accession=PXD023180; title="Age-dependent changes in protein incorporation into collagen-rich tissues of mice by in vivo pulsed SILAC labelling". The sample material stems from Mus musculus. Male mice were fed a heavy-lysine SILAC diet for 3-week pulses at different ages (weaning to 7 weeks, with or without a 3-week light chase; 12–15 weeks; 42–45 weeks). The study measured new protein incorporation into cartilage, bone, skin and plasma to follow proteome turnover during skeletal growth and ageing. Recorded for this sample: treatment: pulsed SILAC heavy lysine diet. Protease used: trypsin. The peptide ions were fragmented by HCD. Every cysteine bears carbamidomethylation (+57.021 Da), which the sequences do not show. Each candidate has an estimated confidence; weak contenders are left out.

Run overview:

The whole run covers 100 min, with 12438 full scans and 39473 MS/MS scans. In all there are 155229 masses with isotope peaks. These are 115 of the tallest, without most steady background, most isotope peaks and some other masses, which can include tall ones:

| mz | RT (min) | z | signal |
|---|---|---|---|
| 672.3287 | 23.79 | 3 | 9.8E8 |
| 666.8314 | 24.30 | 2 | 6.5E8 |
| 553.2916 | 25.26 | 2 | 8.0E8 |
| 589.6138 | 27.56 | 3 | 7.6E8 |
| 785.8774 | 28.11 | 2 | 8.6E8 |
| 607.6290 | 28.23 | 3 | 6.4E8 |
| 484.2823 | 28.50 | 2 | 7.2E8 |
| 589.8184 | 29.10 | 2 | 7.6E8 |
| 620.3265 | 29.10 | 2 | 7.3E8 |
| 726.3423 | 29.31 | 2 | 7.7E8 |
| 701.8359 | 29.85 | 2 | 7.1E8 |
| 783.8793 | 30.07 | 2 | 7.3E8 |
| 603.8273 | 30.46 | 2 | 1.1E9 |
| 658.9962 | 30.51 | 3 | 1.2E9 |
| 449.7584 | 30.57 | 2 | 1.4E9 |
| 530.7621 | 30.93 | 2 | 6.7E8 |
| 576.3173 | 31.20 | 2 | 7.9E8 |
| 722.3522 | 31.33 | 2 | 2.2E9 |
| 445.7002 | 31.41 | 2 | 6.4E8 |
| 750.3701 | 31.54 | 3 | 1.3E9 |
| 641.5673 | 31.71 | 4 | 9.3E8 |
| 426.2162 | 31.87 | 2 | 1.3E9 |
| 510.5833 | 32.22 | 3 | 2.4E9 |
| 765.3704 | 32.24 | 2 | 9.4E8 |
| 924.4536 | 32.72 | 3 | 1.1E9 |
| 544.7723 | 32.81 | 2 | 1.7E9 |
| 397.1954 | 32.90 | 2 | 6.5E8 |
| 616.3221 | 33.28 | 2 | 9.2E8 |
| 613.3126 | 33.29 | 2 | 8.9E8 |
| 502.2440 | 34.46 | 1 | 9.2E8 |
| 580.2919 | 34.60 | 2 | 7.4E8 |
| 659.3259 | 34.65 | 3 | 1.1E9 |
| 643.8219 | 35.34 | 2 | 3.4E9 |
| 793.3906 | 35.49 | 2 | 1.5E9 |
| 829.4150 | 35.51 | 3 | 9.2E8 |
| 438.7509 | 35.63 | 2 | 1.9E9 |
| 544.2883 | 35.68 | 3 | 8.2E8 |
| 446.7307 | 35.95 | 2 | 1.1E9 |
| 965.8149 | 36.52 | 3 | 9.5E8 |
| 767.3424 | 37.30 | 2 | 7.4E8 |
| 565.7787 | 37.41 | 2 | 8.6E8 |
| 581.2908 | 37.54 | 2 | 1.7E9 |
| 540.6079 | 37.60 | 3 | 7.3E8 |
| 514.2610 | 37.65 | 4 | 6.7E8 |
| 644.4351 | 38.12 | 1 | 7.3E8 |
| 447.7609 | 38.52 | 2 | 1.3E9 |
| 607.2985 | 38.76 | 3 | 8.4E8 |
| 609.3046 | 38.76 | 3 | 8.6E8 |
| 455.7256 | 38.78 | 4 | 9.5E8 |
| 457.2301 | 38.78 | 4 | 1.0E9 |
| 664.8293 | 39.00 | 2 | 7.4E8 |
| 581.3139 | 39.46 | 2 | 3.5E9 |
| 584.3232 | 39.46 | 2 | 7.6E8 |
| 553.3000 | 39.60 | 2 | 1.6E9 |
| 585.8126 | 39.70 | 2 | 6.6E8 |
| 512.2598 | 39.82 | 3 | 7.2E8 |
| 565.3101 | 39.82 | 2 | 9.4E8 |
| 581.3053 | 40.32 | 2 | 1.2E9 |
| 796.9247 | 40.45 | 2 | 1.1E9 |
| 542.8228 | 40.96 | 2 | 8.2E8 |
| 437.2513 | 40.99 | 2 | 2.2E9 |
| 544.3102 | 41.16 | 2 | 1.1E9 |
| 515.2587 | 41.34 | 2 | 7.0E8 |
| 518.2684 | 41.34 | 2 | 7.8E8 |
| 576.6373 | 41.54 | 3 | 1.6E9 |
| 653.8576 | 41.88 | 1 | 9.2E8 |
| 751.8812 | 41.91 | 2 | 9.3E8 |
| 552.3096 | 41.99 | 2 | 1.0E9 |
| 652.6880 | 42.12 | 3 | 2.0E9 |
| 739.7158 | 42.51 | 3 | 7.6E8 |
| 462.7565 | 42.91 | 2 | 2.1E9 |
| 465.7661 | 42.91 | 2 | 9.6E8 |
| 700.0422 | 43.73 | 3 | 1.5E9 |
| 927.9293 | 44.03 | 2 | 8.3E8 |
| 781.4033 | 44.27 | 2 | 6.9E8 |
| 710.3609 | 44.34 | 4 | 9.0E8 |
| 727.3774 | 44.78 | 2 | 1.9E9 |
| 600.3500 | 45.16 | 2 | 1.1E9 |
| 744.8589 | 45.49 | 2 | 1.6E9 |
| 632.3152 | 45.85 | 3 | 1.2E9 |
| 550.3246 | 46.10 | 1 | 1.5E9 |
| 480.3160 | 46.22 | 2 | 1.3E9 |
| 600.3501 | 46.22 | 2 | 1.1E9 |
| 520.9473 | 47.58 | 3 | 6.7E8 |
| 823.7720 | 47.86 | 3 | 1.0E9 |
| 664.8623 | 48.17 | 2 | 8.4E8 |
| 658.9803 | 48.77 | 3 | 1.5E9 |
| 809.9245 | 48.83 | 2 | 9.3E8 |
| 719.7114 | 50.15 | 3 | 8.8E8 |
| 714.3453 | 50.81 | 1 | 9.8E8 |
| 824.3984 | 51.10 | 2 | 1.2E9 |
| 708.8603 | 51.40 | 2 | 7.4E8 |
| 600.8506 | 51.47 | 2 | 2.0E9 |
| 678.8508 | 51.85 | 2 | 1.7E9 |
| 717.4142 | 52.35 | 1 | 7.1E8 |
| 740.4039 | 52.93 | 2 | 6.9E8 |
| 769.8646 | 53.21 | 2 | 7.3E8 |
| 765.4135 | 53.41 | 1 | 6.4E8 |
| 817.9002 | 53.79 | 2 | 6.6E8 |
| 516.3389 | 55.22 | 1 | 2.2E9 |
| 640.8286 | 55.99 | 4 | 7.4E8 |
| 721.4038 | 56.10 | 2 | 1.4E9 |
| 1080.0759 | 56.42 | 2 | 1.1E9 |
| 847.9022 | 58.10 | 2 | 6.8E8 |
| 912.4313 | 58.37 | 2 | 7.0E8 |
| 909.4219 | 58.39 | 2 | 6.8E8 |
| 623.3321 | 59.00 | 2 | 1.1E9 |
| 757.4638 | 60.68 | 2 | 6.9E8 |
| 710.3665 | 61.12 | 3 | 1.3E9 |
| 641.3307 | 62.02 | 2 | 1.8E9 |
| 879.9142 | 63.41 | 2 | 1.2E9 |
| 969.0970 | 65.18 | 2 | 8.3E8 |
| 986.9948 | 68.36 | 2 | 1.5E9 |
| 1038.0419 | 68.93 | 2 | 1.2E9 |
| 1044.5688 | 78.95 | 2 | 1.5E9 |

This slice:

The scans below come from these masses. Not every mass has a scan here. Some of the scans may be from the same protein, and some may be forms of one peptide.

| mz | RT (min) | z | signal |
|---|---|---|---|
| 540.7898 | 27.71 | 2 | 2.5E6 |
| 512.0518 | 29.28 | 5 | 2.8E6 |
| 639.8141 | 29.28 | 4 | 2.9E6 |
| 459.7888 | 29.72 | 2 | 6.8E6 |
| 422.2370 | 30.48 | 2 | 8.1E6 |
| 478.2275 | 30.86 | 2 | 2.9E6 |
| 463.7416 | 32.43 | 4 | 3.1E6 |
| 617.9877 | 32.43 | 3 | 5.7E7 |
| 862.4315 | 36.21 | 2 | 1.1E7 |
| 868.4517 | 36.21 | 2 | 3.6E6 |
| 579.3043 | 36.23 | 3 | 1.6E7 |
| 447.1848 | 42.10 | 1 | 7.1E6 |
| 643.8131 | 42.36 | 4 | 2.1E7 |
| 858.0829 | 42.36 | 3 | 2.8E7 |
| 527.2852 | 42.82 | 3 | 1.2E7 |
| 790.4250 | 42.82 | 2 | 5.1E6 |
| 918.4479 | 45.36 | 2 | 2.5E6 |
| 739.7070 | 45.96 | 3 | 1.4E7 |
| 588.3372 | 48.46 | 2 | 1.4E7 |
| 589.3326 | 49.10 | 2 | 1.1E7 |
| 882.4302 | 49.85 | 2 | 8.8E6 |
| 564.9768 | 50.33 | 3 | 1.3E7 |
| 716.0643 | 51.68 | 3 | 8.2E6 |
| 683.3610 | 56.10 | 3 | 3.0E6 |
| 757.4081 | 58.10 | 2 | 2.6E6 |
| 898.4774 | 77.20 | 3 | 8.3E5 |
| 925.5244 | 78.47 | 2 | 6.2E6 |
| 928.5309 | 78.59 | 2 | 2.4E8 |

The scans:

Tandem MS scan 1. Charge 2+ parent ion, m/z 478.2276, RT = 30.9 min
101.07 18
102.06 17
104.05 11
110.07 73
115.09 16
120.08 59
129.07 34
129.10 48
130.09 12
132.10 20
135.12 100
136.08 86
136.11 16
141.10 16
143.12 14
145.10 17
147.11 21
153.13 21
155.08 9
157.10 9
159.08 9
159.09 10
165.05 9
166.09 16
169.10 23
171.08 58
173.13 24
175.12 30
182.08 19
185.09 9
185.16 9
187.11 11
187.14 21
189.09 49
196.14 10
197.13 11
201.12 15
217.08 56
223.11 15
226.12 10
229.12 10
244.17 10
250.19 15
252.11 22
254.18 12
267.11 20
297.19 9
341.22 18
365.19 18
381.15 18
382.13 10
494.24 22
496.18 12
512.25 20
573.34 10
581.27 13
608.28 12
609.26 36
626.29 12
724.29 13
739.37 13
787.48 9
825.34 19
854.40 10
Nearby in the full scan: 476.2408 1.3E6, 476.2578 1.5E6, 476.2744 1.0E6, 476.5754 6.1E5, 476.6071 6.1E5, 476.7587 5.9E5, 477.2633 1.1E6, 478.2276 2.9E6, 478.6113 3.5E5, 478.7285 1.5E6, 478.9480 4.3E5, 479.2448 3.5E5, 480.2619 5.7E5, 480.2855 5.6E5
Ion assignments:
ion	m/z
y1+ +L	132.10
y4+ +HEN	512.25
y5+ +N	626.29
y6+ +L	739.37
y7+ +D	854.40
b2+ +TD	217.08
b5+ +LNH	581.27
y2-NH3+	229.12
y4-H2O+	494.24
y5-H2O+	608.28
y5-NH3+	609.26
a2+	189.09
int(LNH)	365.19
int(NHE)	381.15
Imm-E	102.06
Imm-H	110.07
Top candidate: TDLNHENL (high)

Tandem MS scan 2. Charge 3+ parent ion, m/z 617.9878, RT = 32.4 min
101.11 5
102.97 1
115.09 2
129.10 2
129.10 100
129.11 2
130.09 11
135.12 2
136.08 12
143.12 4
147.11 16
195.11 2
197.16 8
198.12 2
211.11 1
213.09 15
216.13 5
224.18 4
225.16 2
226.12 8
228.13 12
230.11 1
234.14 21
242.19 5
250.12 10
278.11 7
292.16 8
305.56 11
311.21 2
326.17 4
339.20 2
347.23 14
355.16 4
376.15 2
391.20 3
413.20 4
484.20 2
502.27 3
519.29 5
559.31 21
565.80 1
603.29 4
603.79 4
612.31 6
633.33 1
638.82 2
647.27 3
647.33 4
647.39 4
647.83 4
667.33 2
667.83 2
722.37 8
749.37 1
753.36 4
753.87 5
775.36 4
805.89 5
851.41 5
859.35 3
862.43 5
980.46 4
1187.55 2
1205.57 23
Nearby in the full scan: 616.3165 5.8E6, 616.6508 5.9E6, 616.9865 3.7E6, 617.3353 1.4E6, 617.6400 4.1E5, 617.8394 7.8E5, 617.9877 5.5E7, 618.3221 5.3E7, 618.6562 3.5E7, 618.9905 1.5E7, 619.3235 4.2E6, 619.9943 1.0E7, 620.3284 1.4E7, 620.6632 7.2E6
Ion assignments:
ion	m/z
y1+ +K	147.11
y2+ +S	234.14
y3+ +L	347.23
y5+ +PD	559.31
y6+ +Y	722.37
y7+ +E	851.41
y8+ +E	980.46
y10+ +PQ	1205.57
y10++	603.29
y11++ +K	667.33
y13++ +NY	805.89
y14++ +L	862.43
b2+ +KL	242.19
b4+ +NY	519.29
b5+ +K	647.39
b9++	565.80
b10++ +Y	647.33
b12++ +PD	753.36
y1-H2O+	129.10
y1-NH3+	130.09
y2-H2O+	216.13
y10-H2O+	1187.55
b2-H2O+	224.18
b2-NH3+	225.16
b3-NH3+	339.20
b4-NH3+	502.27
b10-NH3++	638.82
a1+	101.11
precursor-NH3+++	612.31
int(PQ-CO)	198.12
int(PD)	213.09
int(PQ)	226.12
int(LN)	228.13
int(NY-CO)	250.12
int(NY)	278.11
int(YK)	292.16
int(PDL)	326.17
int(PQE)	355.16
int(YPD)	376.15
int(LNY)	391.20
int(PDLS)	413.20
int(PQEE)	484.20
int(PQEEY)	647.27
Imm-Y	136.08
y10++ isotope	603.79
b10++ isotope	647.83
y11++ isotope	667.83
b12++ isotope	753.87
Top candidate: KLNYKPQEEYPDLSK (high)

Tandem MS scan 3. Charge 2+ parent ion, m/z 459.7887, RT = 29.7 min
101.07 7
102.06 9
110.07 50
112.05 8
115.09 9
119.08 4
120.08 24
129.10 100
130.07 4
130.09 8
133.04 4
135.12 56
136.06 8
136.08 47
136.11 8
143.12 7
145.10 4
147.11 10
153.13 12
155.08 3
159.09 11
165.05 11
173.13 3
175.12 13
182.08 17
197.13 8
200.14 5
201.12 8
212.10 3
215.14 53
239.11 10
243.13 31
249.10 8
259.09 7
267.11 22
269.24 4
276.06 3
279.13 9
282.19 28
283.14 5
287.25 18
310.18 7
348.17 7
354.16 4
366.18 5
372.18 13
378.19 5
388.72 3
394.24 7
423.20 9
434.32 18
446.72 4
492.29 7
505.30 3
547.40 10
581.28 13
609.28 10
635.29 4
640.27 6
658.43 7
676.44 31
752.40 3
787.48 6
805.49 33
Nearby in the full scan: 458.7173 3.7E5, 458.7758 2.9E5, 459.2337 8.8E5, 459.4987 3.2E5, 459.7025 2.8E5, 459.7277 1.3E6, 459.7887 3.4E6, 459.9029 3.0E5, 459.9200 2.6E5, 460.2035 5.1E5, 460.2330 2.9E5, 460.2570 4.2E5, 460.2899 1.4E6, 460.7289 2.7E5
Ion assignments:
ion	m/z
y1+ +K[Label:13C(6)]	153.13
y2+ +K[Label:13C(6)]	287.25
y3+ +F	434.32
y4+ +I	547.40
y5+ +E	676.44
y6+ +E	805.49
b2+ +IE	243.13
b3+ +E	372.18
y1-H2O+	135.12
y1-NH3+	136.11
y2-H2O+	269.24
y5-H2O+	658.43
y6-H2O+	787.48
y6-H2O++	394.24
b3-H2O+	354.16
a2+	215.14
Imm-E	102.06
Imm-F	120.08
Top candidate: IEEIFK[Label:13C(6)]K[Label:13C(6)] (high)

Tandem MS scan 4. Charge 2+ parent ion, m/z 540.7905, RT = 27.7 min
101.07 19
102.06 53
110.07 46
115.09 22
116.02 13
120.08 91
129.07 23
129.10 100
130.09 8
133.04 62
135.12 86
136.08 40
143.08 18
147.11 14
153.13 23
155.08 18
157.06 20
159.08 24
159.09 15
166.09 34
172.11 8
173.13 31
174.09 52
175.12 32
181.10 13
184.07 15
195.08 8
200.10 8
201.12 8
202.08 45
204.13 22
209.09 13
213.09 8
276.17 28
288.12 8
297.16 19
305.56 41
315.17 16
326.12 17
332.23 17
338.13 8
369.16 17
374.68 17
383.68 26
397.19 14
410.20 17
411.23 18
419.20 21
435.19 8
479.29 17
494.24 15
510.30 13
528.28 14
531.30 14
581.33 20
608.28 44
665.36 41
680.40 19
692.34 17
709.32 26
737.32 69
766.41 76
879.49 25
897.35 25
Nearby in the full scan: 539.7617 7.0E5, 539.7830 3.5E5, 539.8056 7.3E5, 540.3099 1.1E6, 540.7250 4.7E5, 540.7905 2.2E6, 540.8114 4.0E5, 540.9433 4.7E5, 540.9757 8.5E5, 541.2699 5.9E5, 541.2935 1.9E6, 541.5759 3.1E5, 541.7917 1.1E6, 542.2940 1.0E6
Ion assignments:
ion	m/z
y1+ +K	147.11
y2+ +G	204.13
y3+ +K	332.23
y4+ +F	479.29
y6+ +GE	665.36
y7+ +T	766.41
y8+ +L	879.49
b2+ +NS	202.08
b3+ +L	315.17
y1-H2O+	129.10
y1-NH3+	130.09
b2-H2O+	184.07
b3-H2O+	297.16
a2+	174.09
int(TGE)	288.12
int(TGEF)	435.19
Imm-E	102.06
Imm-F	120.08
Top candidate: NSLTGEFKGK (high)

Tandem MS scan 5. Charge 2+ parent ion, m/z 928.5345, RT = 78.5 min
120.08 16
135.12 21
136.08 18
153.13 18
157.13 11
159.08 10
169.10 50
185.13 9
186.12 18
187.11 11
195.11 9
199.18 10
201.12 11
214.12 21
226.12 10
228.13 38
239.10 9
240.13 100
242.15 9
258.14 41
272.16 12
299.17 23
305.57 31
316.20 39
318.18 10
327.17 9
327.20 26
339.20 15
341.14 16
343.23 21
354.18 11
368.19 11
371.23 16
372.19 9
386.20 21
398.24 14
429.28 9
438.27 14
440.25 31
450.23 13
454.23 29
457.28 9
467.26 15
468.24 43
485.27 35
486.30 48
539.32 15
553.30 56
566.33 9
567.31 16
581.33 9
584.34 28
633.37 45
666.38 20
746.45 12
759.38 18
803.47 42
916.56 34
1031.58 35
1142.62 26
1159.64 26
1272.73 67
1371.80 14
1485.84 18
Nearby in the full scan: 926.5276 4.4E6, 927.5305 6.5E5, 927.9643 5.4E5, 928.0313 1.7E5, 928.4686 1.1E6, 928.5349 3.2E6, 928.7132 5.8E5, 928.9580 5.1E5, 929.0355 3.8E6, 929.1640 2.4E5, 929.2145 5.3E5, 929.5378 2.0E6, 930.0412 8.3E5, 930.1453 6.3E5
Ion assignments:
ion	m/z
y1+ +K[Label:13C(6)]	153.13
y2+ +Y	316.20
y3+ +L	429.28
y4+ +G	486.30
y5+ +F	633.37
y6+ +L	746.45
y7+ +G	803.47
y8+ +L	916.56
y9+ +D	1031.58
y10+ +Q	1159.64
y11+ +L	1272.73
y12+ +V	1371.80
y13+ +N	1485.84
b2+ +VS	187.11
b3+ +A	258.14
b4+ +L	371.23
b5+ +N	485.27
b6+ +V	584.34
y1-H2O+	135.12
y2-NH3+	299.17
y10-NH3+	1142.62
b2-H2O+	169.10
b3-H2O+	240.13
b5-H2O+	467.26
b5-NH3+	468.24
b6-H2O+	566.33
b6-NH3+	567.31
a4+	343.23
a5+	457.28
int(AL-CO)	157.13
int(SA)	159.08
int(AL)	185.13
int(NV-CO)	186.12
int(NV)	214.12
int(LN)	228.13
int(LQ)	242.15
int(SAL)	272.16
int(GLF)	318.18
int(LNV)	327.20
int(SALN)	386.20
int(ALNV)	398.24
Imm-F	120.08
Imm-Y	136.08
Top candidate: VSALNVLQDLGLFGLYK[Label:13C(6)] (high)

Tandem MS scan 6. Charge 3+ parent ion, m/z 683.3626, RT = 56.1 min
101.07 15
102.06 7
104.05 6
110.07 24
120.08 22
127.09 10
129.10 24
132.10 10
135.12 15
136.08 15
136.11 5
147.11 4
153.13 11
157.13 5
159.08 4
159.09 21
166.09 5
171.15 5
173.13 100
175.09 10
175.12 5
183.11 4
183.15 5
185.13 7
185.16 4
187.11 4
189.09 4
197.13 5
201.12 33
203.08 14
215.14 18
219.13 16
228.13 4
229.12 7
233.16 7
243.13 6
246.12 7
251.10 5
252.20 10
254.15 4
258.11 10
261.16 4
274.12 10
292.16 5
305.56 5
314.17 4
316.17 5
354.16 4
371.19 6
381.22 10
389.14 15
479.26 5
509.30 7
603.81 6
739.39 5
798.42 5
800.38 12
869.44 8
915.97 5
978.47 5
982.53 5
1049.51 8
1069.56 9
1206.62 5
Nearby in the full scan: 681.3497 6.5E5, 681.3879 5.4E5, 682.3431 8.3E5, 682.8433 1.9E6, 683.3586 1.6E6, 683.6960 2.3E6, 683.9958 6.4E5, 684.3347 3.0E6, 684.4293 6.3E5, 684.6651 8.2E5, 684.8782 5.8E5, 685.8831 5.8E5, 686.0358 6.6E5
Ion assignments:
ion	m/z
y1+ +K[Label:13C(6)]	153.13
y2+ +V	252.20
y5+ +GAE	509.30
y8+ +SSW	869.44
y9+ +L	982.53
y10+ +S	1069.56
y11+ +H	1206.62
y11++	603.81
y14++ +LSA	739.39
b2+ +SL	201.12
y1-H2O+	135.12
y1-NH3+	136.11
y17-NH3++	915.97
b2-H2O+	183.11
a2+	173.13
int(SA)	159.08
int(EL-CO)	215.14
int(EV)	229.12
int(EL)	243.13
int(SW-CO)	246.12
int(QE)	258.11
int(SW)	274.12
int(LQE)	371.19
Imm-Q	101.07
Imm-E	102.06
Imm-H	110.07
Imm-W	159.09
Top candidate: SLQELLSAHSLSSWGAEVK[Label:13C(6)] (high)

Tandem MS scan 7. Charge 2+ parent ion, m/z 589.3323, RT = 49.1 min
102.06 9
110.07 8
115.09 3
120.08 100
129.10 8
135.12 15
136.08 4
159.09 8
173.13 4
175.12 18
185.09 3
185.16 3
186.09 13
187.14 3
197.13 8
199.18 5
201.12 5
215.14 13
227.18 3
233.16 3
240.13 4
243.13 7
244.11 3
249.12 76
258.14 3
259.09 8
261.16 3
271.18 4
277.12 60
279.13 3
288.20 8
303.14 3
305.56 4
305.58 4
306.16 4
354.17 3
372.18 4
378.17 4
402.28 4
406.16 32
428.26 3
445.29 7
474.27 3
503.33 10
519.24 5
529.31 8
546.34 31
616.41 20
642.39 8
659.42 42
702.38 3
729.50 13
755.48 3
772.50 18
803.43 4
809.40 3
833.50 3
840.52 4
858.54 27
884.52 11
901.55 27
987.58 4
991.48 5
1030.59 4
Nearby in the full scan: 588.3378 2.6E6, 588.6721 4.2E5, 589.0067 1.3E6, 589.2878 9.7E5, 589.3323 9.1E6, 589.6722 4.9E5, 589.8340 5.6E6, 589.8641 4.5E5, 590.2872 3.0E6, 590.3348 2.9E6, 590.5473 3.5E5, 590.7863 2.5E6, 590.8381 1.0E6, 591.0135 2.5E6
Ion assignments:
ion	m/z
y1+ +R	175.12
y2+ +L	288.20
y3+ +R[Deamidated]	445.29
y4+ +T	546.34
y5+ +L	659.42
y6+ +I	772.50
y7+ +E	901.55
y8+ +E	1030.59
b2+ +FE	277.12
b3+ +E	406.16
b4+ +I	519.24
y2-NH3+	271.18
y3-NH3+	428.26
y4-NH3+	529.31
y5-NH3+	642.39
y6-NH3+	755.48
y7-NH3+	884.52
a2+	249.12
a3+	378.17
int(LT-CO)	187.14
int(LT-H2O)	197.13
int(IL-CO)	199.18
int(LT)	215.14
int(IL)	227.18
int(EI)	243.13
int(EE)	259.09
int(EEI-H2O)	354.17
int(EEI)	372.18
Imm-E	102.06
Imm-F	120.08
Top candidate: FEEILTR[Deamidated]LR (fairly high)

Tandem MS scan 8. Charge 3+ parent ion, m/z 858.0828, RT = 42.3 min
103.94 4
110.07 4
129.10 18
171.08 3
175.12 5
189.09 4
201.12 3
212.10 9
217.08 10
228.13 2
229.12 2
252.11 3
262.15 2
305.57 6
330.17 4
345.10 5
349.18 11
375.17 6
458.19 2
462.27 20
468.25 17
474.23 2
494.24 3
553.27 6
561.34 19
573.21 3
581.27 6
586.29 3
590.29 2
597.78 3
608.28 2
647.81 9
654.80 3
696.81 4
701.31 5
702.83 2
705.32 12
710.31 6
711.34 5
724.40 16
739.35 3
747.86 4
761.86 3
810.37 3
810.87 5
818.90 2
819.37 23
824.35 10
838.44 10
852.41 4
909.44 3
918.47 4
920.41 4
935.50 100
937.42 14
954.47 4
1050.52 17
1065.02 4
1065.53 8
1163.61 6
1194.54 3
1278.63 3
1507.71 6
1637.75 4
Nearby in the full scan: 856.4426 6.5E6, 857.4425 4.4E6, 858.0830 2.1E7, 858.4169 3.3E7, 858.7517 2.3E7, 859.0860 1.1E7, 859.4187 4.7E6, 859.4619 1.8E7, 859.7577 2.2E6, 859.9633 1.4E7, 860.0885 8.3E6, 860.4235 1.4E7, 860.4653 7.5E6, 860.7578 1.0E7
Ion assignments:
ion	m/z
y1+ +R	175.12
y2+ +S	262.15
y3+ +S	349.18
y4+ +L	462.27
y5+ +V	561.34
y6+ +Y	724.40
y7+ +N	838.44
y8+ +P	935.50
y8++	468.25
y9+ +D	1050.52
y10+ +L	1163.61
y11+ +D	1278.63
y14+ +GGD	1507.71
y19++	1065.02
b2+ +TD	217.08
b3+ +L	330.17
b5+ +NH	581.27
b6+ +E	710.31
b7+ +N	824.35
b9+ +LK	1065.53
b11++ +GG	590.29
b12++ +D	647.81
b13++ +D	705.32
b14++ +L	761.86
b15+ +D	1637.75
b15++	819.37
y8-NH3+	918.47
b8-NH3+	920.41
b13-NH3++	696.81
b15-H2O++	810.37
b15-NH3++	810.87
a2+	189.09
a5+	553.27
precursor-NH3+++	852.41
int(LS)	201.12
int(PN)	212.10
int(LN)	228.13
int(DL)	229.12
int(NH)	252.11
int(GGDD)	345.10
int(PNY)	375.17
int(PNYV)	474.23
int(LNHE)	494.24
Imm-H	110.07
Top candidate: TDLNHENLKGGDDLDPNYVLSSR (high)

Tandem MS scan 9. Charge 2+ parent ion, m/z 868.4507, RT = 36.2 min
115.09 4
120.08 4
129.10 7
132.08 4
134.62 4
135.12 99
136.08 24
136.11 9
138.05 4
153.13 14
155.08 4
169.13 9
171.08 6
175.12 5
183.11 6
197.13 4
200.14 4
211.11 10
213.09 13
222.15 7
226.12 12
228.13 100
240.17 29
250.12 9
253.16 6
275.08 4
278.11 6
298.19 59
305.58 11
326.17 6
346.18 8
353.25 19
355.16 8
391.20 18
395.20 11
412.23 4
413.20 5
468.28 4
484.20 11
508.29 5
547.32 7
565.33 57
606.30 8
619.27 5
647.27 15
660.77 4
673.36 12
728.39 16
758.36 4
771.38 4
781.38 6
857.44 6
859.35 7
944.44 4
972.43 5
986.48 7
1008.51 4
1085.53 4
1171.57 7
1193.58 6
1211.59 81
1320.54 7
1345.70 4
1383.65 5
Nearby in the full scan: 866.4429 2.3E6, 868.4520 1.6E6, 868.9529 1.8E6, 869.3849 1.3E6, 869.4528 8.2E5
Ion assignments:
ion	m/z
y1+ +K[Label:13C(6)]	153.13
y2+ +S	240.17
y3+ +L	353.25
y4+ +D	468.28
y5+ +P	565.33
y6+ +Y	728.39
y7+ +E	857.44
y8+ +E	986.48
y10+ +PQ	1211.59
y10++	606.30
y11+ +K[Label:13C(6)]	1345.70
y11++	673.36
b2+ +LN	228.13
b3+ +Y	391.20
b8+	1008.51
b9+ +Y	1171.57
b11+ +PD	1383.65
y1-H2O+	135.12
y1-NH3+	136.11
y2-H2O+	222.15
y5-H2O+	547.32
y10-H2O+	1193.58
b2-NH3+	211.11
b4-NH3+	508.29
a2+	200.14
int(PD)	213.09
int(PQ)	226.12
int(NY-CO)	250.12
int(NY)	278.11
int(YK[Label:13C(6)])	298.19
int(PDL)	326.17
int(PQE)	355.16
int(NYK[Label:13C(6)])	412.23
int(PDLS)	413.20
int(PQEE)	484.20
int(PQEEY)	647.27
Imm-Y	136.08
Top candidate: LNYK[Label:13C(6)]PQEEYPDLSK[Label:13C(6)] (high)

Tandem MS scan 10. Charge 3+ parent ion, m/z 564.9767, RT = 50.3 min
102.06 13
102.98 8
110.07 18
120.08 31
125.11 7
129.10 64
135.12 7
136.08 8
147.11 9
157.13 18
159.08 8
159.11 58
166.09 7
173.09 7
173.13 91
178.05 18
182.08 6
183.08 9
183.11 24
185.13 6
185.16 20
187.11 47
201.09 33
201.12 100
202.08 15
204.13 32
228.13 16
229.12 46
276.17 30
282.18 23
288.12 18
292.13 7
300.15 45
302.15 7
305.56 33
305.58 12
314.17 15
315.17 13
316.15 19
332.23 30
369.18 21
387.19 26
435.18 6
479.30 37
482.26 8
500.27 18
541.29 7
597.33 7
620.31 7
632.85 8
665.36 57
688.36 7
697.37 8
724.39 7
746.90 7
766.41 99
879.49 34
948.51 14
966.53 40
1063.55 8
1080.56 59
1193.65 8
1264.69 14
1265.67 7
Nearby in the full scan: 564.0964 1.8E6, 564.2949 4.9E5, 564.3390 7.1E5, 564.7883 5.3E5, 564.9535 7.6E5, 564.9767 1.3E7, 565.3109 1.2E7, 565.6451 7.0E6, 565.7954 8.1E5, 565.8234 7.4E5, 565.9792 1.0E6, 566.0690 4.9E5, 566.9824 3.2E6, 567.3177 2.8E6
Against scan 4, this peptide measures about 612.34 Da heavier. Shared peaks include that scan's y1+, y2+, y3+, y4+, y6+, y7+ and y8+.
Ion assignments:
ion	m/z
y1+ +K	147.11
y2+ +G	204.13
y3+ +K	332.23
y4+ +F	479.30
y6+ +GE	665.36
y7+ +T	766.41
y8+ +L	879.49
y9+ +S	966.53
y10+ +N	1080.56
y11+ +L	1193.65
y11++	597.33
y12+ +A	1264.69
y12++	632.85
y13++ +E	697.37
y14++ +V	746.90
b2+ +LS	201.12
b5+ +VEA	500.27
y1-H2O+	129.10
y2-NH3+	187.11
y9-H2O+	948.51
y10-NH3+	1063.55
y13-H2O++	688.36
b2-H2O+	183.11
b3-H2O+	282.18
b5-H2O+	482.26
a2+	173.13
int(AL-CO)	157.13
int(TG)	159.08
int(EA-CO)	173.09
int(EA-H2O)	183.08
int(AL)	185.13
int(EA)	201.09
int(NS)	202.08
int(LN)	228.13
int(VE)	229.12
int(FK)	276.17
int(TGE)	288.12
int(VEA)	300.15
int(EAL)	314.17
int(LNS)	315.17
int(SVE)	316.15
int(SVEA)	387.19
int(TGEF)	435.18
Imm-E	102.06
Imm-F	120.08
Top candidate: LSVEALNSLTGEFKGK (high)

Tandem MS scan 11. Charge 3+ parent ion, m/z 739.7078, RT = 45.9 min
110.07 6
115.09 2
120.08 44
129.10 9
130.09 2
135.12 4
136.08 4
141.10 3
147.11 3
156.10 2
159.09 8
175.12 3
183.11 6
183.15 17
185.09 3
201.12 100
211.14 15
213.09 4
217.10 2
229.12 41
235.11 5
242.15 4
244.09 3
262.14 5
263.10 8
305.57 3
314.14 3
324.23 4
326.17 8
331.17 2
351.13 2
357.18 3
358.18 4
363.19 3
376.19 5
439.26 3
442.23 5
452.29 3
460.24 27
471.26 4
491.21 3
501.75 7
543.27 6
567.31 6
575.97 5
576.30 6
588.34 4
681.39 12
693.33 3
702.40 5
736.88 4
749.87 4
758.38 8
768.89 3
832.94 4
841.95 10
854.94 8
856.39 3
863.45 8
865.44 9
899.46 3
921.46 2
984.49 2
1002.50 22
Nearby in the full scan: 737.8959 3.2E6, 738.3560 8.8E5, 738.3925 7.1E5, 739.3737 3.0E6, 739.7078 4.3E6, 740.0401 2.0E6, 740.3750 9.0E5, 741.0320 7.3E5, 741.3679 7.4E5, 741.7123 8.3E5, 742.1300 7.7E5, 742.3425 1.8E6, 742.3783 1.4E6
Ion assignments:
ion	m/z
y1+ +K	147.11
y2+ +D	262.14
y3+ +T	363.19
y4+ +P	460.24
y5+ +K	588.34
y8+ +GGY	865.44
y9+ +H	1002.50
y9++	501.75
y13++	758.38
y15++ +PI	863.45
b2+ +DL	229.12
b3+ +F	376.19
b4+ +D	491.21
y1-H2O+	129.10
y1-NH3+	130.09
y4-H2O+	442.23
y9-H2O+	984.49
y12-NH3++	693.33
y13-NH3++	749.87
y15-NH3++	854.94
b3-H2O+	358.18
a2+	201.12
int(PI-CO)	183.15
int(DP-CO)	185.09
int(PI)	211.14
int(DP)	213.09
int(FD-CO)	235.11
int(FD)	263.10
int(PTD)	314.14
int(PII)	324.23
int(DPI)	326.17
int(DPII)	439.26
Imm-H	110.07
Imm-F	120.08
Imm-Y	136.08
Top candidate: DLFDPIIQ[Deamidated]DRHGGYKPTDK as its M+1 isotope (fairly high)

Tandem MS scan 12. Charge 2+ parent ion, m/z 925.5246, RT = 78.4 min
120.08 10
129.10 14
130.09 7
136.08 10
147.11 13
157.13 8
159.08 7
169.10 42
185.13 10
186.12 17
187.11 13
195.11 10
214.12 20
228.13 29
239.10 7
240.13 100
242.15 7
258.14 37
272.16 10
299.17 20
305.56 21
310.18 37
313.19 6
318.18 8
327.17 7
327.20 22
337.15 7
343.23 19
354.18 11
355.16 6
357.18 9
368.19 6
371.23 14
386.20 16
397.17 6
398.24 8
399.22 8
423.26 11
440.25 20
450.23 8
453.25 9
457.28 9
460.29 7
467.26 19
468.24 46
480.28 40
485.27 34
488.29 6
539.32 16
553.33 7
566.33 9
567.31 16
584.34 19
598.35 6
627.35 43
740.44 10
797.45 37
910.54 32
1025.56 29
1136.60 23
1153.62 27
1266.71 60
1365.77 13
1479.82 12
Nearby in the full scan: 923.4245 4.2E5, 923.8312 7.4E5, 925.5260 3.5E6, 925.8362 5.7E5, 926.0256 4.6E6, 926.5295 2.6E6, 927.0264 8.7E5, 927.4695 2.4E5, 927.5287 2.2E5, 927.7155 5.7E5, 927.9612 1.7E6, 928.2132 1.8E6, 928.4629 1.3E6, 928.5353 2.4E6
Relative to scan 5, the neutral mass is about 6.02 Da lighter. The peaks in common include that scan's b2+, b3+, b4+, b5+ and b6+. Shifted by that mass: that scan's y1+ to 147.11, y2+ to 310.18, y3+ to 423.26, y4+ to 480.28, y5+ to 627.35.
Ion assignments:
ion	m/z
y1+ +K	147.11
y2+ +Y	310.18
y3+ +L	423.26
y4+ +G	480.28
y5+ +F	627.35
y6+ +L	740.44
y7+ +G	797.45
y8+ +L	910.54
y9+ +D	1025.56
y10+ +Q	1153.62
y11+ +L	1266.71
y12+ +V	1365.77
y13+ +N	1479.82
b2+ +VS	187.11
b3+ +A	258.14
b4+ +L	371.23
b5+ +N	485.27
b6+ +V	584.34
y1-H2O+	129.10
y1-NH3+	130.09
y10-NH3+	1136.60
b2-H2O+	169.10
b3-H2O+	240.13
b5-H2O+	467.26
b5-NH3+	468.24
b6-H2O+	566.33
b6-NH3+	567.31
a4+	343.23
a5+	457.28
int(AL-CO)	157.13
int(SA)	159.08
int(AL)	185.13
int(NV-CO)	186.12
int(NV)	214.12
int(LN)	228.13
int(LQ)	242.15
int(SAL)	272.16
int(ALN)	299.17
int(GLF)	318.18
int(LNV)	327.20
int(LQD)	357.18
int(SALN)	386.20
int(ALNV)	398.24
int(DLGL)	399.22
Imm-F	120.08
Imm-Y	136.08
Top candidate: VSALNVLQDLGLFGLYK (high)

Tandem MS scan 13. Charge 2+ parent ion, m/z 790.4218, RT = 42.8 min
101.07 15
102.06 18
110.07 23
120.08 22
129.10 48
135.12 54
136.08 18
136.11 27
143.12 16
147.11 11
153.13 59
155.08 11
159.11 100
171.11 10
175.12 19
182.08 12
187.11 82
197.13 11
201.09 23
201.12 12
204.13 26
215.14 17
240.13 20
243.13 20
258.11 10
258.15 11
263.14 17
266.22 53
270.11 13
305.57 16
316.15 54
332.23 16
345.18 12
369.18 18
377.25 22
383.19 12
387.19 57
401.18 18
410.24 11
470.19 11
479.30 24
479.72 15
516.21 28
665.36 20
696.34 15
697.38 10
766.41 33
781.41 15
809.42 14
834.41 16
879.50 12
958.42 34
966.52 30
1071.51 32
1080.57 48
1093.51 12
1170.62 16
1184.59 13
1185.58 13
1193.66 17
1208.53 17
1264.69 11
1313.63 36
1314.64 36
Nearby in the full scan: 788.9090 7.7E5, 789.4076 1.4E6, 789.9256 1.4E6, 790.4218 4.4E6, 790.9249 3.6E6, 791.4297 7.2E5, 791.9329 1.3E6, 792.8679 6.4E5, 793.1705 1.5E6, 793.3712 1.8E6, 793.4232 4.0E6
Against scan 10, this peptide measures about 113.08 Da lighter. The peaks in common include that scan's y6+, y7+, y8+, y9+, y10+, y11+, y12+ and y13++. Moved by the same mass: scan 10's b5+ to 387.19 (b4+ here).
Ion assignments:
ion	m/z
y1+ +K	147.11
y2+ +G	204.13
y3+ +K	332.23
y4+ +F	479.30
y6+ +GE	665.36
y7+ +T	766.41
y8+ +L	879.50
y9+ +S	966.52
y10+ +N	1080.57
y11+ +L	1193.66
y12+ +A	1264.69
y13++ +E	697.38
b2+ +SV	187.11
b3+ +E	316.15
b4+ +A	387.19
y1-H2O+	129.10
b4-H2O+	369.18
a2+	159.11
precursor-H2O++	781.41
Imm-E	102.06
Imm-F	120.08
Top candidate: SVEALNSLTGEFKGK (high)

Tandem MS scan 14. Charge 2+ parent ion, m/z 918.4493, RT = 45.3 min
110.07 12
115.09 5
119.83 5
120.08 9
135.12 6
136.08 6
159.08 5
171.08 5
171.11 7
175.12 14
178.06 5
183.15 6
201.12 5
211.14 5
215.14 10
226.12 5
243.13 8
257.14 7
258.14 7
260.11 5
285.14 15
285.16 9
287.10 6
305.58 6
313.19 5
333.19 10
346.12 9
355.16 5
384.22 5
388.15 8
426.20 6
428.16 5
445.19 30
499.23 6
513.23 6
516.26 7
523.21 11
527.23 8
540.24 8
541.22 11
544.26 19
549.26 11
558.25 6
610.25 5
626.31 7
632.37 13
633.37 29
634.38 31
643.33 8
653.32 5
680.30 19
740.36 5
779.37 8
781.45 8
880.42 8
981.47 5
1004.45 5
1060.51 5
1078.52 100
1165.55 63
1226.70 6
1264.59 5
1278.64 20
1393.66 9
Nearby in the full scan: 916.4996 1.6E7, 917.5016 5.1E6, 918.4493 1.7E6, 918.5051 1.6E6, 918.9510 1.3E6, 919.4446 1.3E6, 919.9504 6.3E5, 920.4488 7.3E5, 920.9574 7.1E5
Ion assignments:
ion	m/z
y1+ +R	175.12
y3+ +GT	333.19
y5+ +SE	549.26
y6+ +M	680.30
y7+ +V	779.37
y8+ +T	880.42
y9+ +T	981.47
y10+ +P	1078.52
y11+ +S	1165.55
y12+ +L	1278.64
y13+ +D	1393.66
b2+ +LG	171.11
b6+	558.25
y10-H2O+	1060.51
b5-NH3+	426.20
b6-H2O+	540.24
b6-NH3+	541.22
b7-H2O+	653.32
b8-H2O+	740.36
int(GT)	159.08
int(LS)	201.12
int(GND)	287.10
int(TGND)	388.15
Top candidate: LGTGNDLSPTTVMSEGTR (high)

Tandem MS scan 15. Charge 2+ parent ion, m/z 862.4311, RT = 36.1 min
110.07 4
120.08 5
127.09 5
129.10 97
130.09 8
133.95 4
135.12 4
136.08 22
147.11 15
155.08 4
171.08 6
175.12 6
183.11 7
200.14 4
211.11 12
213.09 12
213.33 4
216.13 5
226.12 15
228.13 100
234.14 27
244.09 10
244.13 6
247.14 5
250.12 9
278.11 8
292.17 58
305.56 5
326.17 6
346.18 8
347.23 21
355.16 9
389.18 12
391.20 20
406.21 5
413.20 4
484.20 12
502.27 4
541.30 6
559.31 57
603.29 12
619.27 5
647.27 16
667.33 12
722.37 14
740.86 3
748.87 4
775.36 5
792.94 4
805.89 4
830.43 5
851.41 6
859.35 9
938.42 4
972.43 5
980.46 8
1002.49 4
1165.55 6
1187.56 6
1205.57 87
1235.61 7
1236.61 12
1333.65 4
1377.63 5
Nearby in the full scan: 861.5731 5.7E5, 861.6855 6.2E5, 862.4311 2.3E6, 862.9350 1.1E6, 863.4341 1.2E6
Against scan 9, this peptide measures about 12.04 Da lighter. Shared peaks include that scan's b2+ and b3+. Shifted by that mass, divided by the ion's charge: scan 9's y11++ to 667.33.
Ion assignments:
ion	m/z
y1+ +K	147.11
y2+ +S	234.14
y3+ +L	347.23
y5+ +PD	559.31
y6+ +Y	722.37
y7+ +E	851.41
y8+ +E	980.46
y10+ +PQ	1205.57
y10++	603.29
y11++ +K	667.33
y12++ +Y	748.87
y13++ +N	805.89
b2+ +LN	228.13
b3+ +Y	391.20
b8+	1002.49
b9+ +Y	1165.55
b11+ +PD	1377.63
y1-H2O+	129.10
y1-NH3+	130.09
y2-H2O+	216.13
y5-H2O+	541.30
y10-H2O+	1187.56
b2-NH3+	211.11
b4-NH3+	502.27
a2+	200.14
int(PD)	213.09
int(PQ)	226.12
int(NY-CO)	250.12
int(NY)	278.11
int(YK)	292.17
int(PDL)	326.17
int(PQE)	355.16
int(NYK)	406.21
int(PDLS)	413.20
int(PQEE)	484.20
int(PQEEY)	647.27
Imm-Y	136.08
Top candidate: LNYKPQEEYPDLSK (high)

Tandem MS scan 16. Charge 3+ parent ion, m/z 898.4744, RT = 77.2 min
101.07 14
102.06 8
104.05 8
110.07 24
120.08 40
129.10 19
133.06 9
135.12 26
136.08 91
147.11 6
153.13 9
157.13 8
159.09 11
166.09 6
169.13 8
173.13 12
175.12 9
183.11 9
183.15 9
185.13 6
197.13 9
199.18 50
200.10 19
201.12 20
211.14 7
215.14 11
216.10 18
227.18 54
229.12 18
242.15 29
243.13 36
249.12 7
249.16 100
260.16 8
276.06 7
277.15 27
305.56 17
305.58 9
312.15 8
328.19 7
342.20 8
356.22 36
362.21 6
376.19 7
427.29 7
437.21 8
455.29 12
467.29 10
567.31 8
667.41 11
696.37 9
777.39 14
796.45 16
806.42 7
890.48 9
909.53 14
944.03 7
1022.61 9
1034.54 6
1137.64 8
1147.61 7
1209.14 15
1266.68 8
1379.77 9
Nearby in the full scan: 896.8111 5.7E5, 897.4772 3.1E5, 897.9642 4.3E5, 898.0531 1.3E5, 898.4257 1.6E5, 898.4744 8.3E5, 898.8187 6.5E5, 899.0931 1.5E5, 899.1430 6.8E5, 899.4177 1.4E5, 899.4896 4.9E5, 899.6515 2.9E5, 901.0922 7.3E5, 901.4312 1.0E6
Ion assignments:
ion	m/z
y1+ +K[Label:13C(6)]	153.13
y4+ +NSI	467.29
y6+ +SI	667.41
y7+ +E	796.45
y8+ +L	909.53
y9+ +I	1022.61
y10+ +D	1137.64
y11+ +E	1266.68
y12+ +L	1379.77
y16++	944.03
y21++	1209.14
b2+ +YI	277.15
y1-H2O+	135.12
a2+	249.16
int(DVL)	328.19
int(VLE)	342.20
int(ILE)	356.22
Imm-E	102.06
Imm-M	104.05
Imm-Y	136.08
Top candidate: YITNTDVLEMK[Label:13C(6)]LEDILESINSIK[Label:13C(6)] (fairly high)

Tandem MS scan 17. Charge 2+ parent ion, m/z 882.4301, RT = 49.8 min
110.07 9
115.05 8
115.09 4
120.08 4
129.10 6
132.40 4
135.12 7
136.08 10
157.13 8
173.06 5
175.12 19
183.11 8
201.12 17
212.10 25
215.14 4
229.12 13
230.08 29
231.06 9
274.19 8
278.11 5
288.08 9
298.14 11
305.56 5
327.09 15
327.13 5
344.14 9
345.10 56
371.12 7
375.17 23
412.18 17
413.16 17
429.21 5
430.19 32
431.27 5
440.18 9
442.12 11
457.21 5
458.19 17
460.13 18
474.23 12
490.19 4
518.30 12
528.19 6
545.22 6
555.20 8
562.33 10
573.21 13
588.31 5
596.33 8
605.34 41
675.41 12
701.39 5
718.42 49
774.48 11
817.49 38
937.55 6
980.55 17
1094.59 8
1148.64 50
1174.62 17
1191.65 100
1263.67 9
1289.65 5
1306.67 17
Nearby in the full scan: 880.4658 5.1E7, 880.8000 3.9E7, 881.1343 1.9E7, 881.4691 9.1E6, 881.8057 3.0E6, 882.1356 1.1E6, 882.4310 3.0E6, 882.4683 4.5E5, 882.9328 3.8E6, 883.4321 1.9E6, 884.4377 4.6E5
Ion assignments:
ion	m/z
y1+ +R	175.12
y2+ +V	274.19
y3+ +R[Deamidated]	431.27
y4+ +S	518.30
y5+ +S	605.34
y6+ +L	718.42
y7+ +V	817.49
y8+ +Y	980.55
y9+ +N	1094.59
y10+ +P	1191.65
y10++	596.33
y11+ +D	1306.67
b2+ +GG	115.05
b3+ +D	230.08
b4+ +D	345.10
b5+ +L	458.19
b6+ +D	573.21
y5-NH3+	588.31
y6-NH3+	701.39
y10-NH3+	1174.62
y11-NH3+	1289.65
b4-H2O+	327.09
b5-H2O+	440.18
b6-H2O+	555.20
a5+	430.19
a6+	545.22
int(GD)	173.06
int(LS-H2O)	183.11
int(LS)	201.12
int(PN)	212.10
int(DL)	229.12
int(DD)	231.06
int(NY)	278.11
int(GDD)	288.08
int(DPN)	327.13
int(DDL)	344.14
int(PNY)	375.17
int(PNYV)	474.23
int(DPNY)	490.19
Imm-Y	136.08
Top candidate: GGDDLDPNYVLSSR[Deamidated]VR (fairly high)

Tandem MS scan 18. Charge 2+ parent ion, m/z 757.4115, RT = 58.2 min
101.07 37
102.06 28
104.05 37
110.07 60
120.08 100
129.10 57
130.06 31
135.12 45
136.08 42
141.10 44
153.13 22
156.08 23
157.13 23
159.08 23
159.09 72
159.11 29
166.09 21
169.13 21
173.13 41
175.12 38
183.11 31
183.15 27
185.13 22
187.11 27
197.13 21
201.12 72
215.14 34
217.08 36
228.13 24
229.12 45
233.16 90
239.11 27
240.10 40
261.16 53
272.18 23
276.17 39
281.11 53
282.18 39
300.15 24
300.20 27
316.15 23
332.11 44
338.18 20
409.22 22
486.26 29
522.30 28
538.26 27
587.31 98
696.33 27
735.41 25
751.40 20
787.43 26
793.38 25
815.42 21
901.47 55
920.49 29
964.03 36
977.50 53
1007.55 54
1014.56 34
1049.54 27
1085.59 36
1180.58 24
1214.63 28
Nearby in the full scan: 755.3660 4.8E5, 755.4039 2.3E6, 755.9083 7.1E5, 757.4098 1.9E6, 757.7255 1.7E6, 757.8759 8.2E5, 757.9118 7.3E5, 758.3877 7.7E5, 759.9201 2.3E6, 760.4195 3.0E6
Compared with scan 10, this peptide measures about 179.10 Da lighter. Recurring here: scan 10's b2+. Moved by the same mass: that scan's y3+ to 153.13 (y1+ here), y4+ to 300.20 (y2+ here), y6+ to 486.26 (y4+ here), y7+ to 587.31 (y5+ here), y9+ to 787.43 (y7+ here).
Ion assignments:
ion	m/z
y1+ +K[Label:13C(6)]	153.13
y2+ +F	300.20
y4+ +GE	486.26
y5+ +T	587.31
y7+ +SL	787.43
y8+ +N	901.47
y9+ +L	1014.56
b2+ +LS	201.12
b11+	1085.59
b12+ +E	1214.63
y1-H2O+	135.12
b2-H2O+	183.11
b3-H2O+	282.18
a2+	173.13
int(VEA)	300.15
int(SVE)	316.15
Imm-E	102.06
Imm-F	120.08
Top candidate: LSVEALNSLTGEFK[Label:13C(6)] (high)

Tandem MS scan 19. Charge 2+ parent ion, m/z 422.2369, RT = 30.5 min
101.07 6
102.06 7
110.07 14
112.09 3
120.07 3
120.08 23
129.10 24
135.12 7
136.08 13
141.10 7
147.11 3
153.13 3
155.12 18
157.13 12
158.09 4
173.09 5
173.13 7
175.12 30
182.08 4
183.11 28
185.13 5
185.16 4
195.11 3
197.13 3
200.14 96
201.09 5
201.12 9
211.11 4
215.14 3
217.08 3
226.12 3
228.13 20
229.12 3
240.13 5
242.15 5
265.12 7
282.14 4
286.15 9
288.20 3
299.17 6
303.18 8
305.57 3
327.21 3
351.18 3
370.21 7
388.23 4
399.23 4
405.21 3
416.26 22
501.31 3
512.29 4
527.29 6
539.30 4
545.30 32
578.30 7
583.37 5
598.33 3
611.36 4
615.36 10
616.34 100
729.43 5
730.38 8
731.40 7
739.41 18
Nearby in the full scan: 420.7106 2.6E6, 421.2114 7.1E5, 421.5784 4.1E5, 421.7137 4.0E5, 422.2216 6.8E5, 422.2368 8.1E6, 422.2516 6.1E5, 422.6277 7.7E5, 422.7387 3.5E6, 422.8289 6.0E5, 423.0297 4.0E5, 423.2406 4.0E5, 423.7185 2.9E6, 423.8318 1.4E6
Ion assignments:
ion	m/z
y1+ +R	175.12
y2+ +Q	303.18
y3+ +L	416.26
y4+ +E	545.30
y5+ +A	616.34
y6+ +L	729.43
b2+ +NL	228.13
b3+ +A	299.17
y1-NH3+	158.09
y2-NH3+	286.15
y3-NH3+	399.23
y4-H2O+	527.29
y5-H2O+	598.33
b2-NH3+	211.11
b3-NH3+	282.14
a2+	200.14
int(LA-CO)	157.13
int(AE-CO)	173.09
int(LA)	185.13
int(AE)	201.09
int(LQ)	242.15
Imm-Q	101.07
Imm-E	102.06
Imm-R-NH3	112.09
Top candidate: NLAELQR (high)

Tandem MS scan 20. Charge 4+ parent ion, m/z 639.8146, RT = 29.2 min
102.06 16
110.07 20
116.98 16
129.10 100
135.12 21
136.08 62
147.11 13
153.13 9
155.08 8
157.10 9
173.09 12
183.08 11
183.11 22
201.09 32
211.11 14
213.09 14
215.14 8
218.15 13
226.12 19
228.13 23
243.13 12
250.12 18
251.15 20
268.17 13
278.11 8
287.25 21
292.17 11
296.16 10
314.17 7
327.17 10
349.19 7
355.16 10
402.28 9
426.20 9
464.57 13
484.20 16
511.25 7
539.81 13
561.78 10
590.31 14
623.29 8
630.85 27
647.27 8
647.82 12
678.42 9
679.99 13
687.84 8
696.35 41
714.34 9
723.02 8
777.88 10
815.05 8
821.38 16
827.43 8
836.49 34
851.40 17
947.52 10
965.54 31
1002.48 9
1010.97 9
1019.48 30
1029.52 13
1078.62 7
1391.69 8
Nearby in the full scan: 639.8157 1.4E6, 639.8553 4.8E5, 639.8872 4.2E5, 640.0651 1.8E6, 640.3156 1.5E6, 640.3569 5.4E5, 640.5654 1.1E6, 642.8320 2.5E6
Compared with scan 15, this peptide measures about 832.38 Da heavier. Recurring here: that scan's b2+, b8+ and y1+. Shifted by that mass, divided by the ion's charge: scan 15's y5+ to 1391.69 (y12+ here), y10++ to 1019.48 (y17++ here).
Ion assignments:
ion	m/z
y1+ +K	147.11
y2+ +A	218.15
y3+ +M	349.19
y6+ +NNH	714.34
y7+ +H	851.40
y7++	426.20
y8+++ +K	327.17
y10++ +LS	590.31
y11++ +D	647.82
y12+ +P	1391.69
y12++	696.35
y12+++	464.57
y13++ +Y	777.88
y17++	1019.48
y17+++	679.99
y20+++ +NYK	815.05
b2+ +LN	228.13
b8+	1002.48
y1-H2O+	129.10
y12-NH3++	687.84
y17-NH3++	1010.97
b2-NH3+	211.11
b10-NH3++	623.29
int(PQE)	355.16
int(PQEE)	484.20
int(PQEEY)	647.27
Imm-E	102.06
Imm-H	110.07
Imm-Y	136.08
Top candidate: LNYKPQEEYPDLSKHNNHMAK (high)

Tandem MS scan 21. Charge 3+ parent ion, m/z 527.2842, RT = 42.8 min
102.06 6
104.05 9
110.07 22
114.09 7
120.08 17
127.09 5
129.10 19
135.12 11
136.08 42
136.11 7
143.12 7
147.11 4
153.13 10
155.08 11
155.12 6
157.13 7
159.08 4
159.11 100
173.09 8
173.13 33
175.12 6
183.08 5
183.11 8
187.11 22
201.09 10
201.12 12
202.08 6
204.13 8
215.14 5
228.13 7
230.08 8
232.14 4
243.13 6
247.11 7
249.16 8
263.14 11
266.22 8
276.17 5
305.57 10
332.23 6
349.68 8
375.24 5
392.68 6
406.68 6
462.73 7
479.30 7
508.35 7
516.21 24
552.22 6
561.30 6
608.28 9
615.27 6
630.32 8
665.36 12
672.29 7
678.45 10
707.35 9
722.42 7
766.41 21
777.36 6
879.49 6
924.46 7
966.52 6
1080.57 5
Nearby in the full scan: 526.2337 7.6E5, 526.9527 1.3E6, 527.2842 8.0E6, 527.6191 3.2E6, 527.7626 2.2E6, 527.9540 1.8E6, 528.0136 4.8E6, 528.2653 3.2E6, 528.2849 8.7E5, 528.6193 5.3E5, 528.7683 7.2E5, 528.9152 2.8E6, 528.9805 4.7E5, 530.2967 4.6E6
The same neutral mass as scan 13, at another charge and at about the same time. The peaks in common include that scan's y2+, y3+, y4+, y6+, y7+, y8+, y9+ and y10+.
Ion assignments:
ion	m/z
y1+ +K	147.11
y2+ +G	204.13
y3+ +K	332.23
y4+ +F	479.30
y6+ +GE	665.36
y7+ +T	766.41
y8+ +L	879.49
y9+ +S	966.52
y10+ +N	1080.57
b2+ +SV	187.11
y1-H2O+	129.10
a2+	159.11
Imm-E	102.06
Imm-F	120.08
Top candidate: SVEALNSLTGEFKGK (high)

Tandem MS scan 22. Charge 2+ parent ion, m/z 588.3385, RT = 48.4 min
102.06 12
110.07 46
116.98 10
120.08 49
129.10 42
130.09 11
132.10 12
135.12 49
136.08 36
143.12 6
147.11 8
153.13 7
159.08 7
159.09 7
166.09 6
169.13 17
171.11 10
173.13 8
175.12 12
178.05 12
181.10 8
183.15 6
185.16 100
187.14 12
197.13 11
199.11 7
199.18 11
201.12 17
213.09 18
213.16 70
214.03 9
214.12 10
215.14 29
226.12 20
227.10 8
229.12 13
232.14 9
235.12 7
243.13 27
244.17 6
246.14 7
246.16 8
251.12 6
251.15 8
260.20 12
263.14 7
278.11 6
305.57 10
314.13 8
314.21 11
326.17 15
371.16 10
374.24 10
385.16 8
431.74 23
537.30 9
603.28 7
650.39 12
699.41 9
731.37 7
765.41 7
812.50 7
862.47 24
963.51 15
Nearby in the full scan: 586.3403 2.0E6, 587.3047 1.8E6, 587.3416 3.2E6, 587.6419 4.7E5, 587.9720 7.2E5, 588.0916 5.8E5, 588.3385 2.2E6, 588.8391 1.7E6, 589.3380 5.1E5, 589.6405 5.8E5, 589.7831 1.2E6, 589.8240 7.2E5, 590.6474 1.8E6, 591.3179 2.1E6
Ion assignments:
ion	m/z
y1+ +L	132.10
y2+ +K	260.20
y3+ +N	374.24
y4+ +Y	537.30
y5+ +L	650.39
y6+ +D	765.41
y7+ +P	862.47
y7++	431.74
y8+ +T	963.51
b2+ +VL	213.16
b3+ +T	314.21
a2+	185.16
int(TPD)	314.13
int(PDL)	326.17
int(PDLYN)	603.28
int(PDLYNK)	731.37
Imm-Y	136.08
Top candidate: VLTPDLYNKL (high)

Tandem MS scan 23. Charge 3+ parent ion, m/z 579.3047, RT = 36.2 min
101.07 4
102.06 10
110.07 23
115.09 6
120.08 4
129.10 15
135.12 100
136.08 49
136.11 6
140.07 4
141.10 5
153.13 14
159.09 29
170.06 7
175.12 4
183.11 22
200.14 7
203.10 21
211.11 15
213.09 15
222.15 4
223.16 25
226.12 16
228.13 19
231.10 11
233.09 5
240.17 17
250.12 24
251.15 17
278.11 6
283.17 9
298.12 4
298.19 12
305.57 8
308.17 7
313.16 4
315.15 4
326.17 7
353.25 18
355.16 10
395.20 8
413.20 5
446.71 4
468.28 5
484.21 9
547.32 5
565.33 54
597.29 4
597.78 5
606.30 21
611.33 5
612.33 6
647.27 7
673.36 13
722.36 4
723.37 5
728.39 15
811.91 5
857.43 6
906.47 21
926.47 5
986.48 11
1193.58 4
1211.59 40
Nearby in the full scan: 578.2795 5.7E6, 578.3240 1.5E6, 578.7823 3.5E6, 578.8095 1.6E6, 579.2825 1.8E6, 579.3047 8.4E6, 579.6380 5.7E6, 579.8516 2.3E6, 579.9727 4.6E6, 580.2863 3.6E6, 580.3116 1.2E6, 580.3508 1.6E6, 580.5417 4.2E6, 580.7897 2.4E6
The same neutral mass as scan 9, at another charge and at about the same time. Shared peaks include that scan's y4+, y5+, y6+, y7+, y8+, y10+, y10++ and y11++.
Ion assignments:
ion	m/z
y1+ +K[Label:13C(6)]	153.13
y2+ +S	240.17
y3+ +L	353.25
y4+ +D	468.28
y5+ +P	565.33
y5++	283.17
y6+ +Y	728.39
y7+ +E	857.43
y8+ +E	986.48
y10+ +PQ	1211.59
y10++	606.30
y11++ +K[Label:13C(6)]	673.36
y13++ +NY	811.91
b2+ +LN	228.13
y1-H2O+	135.12
y1-NH3+	136.11
y2-H2O+	222.15
y5-H2O+	547.32
y10-H2O+	1193.58
y10-H2O++	597.29
y10-NH3++	597.78
b2-NH3+	211.11
a2+	200.14
int(PD)	213.09
int(PQ)	226.12
int(NY-CO)	250.12
int(NY)	278.11
int(YK[Label:13C(6)])	298.19
int(PDL)	326.17
int(PQE)	355.16
int(PDLS)	413.20
int(PQEE)	484.21
int(PQEEY)	647.27
Imm-Q	101.07
Imm-E	102.06
Imm-Y	136.08
Top candidate: LNYK[Label:13C(6)]PQEEYPDLSK[Label:13C(6)] (high)

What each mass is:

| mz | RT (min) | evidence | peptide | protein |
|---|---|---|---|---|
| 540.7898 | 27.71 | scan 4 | NSLTGEFKGK | Ckm |
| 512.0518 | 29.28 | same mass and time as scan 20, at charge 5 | LNYKPQEEYPDLSKHNNHMAK | Ckm |
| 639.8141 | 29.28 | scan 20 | LNYKPQEEYPDLSKHNNHMAK | Ckm |
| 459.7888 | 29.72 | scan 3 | IEEIFK[Label:13C(6)]K[Label:13C(6)] | Ckm |
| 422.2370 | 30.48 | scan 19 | NLAELQR | Slc25a12 |
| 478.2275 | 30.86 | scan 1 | TDLNHENL | Ckm |
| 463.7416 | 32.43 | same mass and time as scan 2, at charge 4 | KLNYKPQEEYPDLSK | Ckm |
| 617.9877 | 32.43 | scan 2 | KLNYKPQEEYPDLSK | Ckm |
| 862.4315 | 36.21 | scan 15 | LNYKPQEEYPDLSK | Ckm |
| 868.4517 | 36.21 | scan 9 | LNYK[Label:13C(6)]PQEEYPDLSK[Label:13C(6)] | Ckm |
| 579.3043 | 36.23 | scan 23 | LNYK[Label:13C(6)]PQEEYPDLSK[Label:13C(6)] | Ckm |
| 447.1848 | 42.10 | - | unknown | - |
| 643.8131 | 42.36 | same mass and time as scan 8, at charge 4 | TDLNHENLKGGDDLDPNYVLSSR | Ckm |
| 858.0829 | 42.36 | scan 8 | TDLNHENLKGGDDLDPNYVLSSR | Ckm |
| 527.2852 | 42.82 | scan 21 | SVEALNSLTGEFKGK | Ckm |
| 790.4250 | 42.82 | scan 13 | SVEALNSLTGEFKGK | Ckm |
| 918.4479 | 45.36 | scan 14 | LGTGNDLSPTTVMSEGTR | Blvrb |
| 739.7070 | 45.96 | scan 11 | DLFDPIIQ[Deamidated]DRHGGYKPTDK as its M+1 isotope | Ckm |
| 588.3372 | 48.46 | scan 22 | VLTPDLYNKL | Ckm |
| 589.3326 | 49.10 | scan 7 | FEEILTR[Deamidated]LR | Ckm |
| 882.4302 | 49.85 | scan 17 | GGDDLDPNYVLSSR[Deamidated]VR | Ckm (or a close relative) |
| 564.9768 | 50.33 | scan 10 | LSVEALNSLTGEFKGK | Ckm |
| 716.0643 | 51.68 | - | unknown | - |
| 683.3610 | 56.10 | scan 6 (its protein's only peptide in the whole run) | SLQELLSAHSLSSWGAEVK[Label:13C(6)] | Parp1 (rests on one peptide) |
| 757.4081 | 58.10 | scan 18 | LSVEALNSLTGEFK[Label:13C(6)] | Ckm |
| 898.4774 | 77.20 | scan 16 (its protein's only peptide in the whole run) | YITNTDVLEMK[Label:13C(6)]LEDILESINSIK[Label:13C(6)] | Tmed5 (rests on one peptide) |
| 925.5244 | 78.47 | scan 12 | VSALNVLQDLGLFGLYK | Slc25a12 |
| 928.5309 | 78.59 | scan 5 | VSALNVLQDLGLFGLYK[Label:13C(6)] | Slc25a12 |

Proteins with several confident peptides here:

- Scans 1, 2, 3, 4, 7, 8, 9, 10, 11, 13, 15, 17, 18, 20, 21, 22 and 23: 14 peptides of Creatine kinase M-type (Ckm, P07310). These scans cover residues 11-42, 87-105, 108-132, 157-172, 260-266 and 308-316 of its 381 residues. 1 of the peptides could also come from a close relative.
- Scans 5, 12 and 19: 2 peptides of Electrogenic aspartate/glutamate antiporter SLC25A12, mitochondrial (Slc25a12, Q8BH59). These scans cover residues 303-309 and 466-482 of its 677 residues.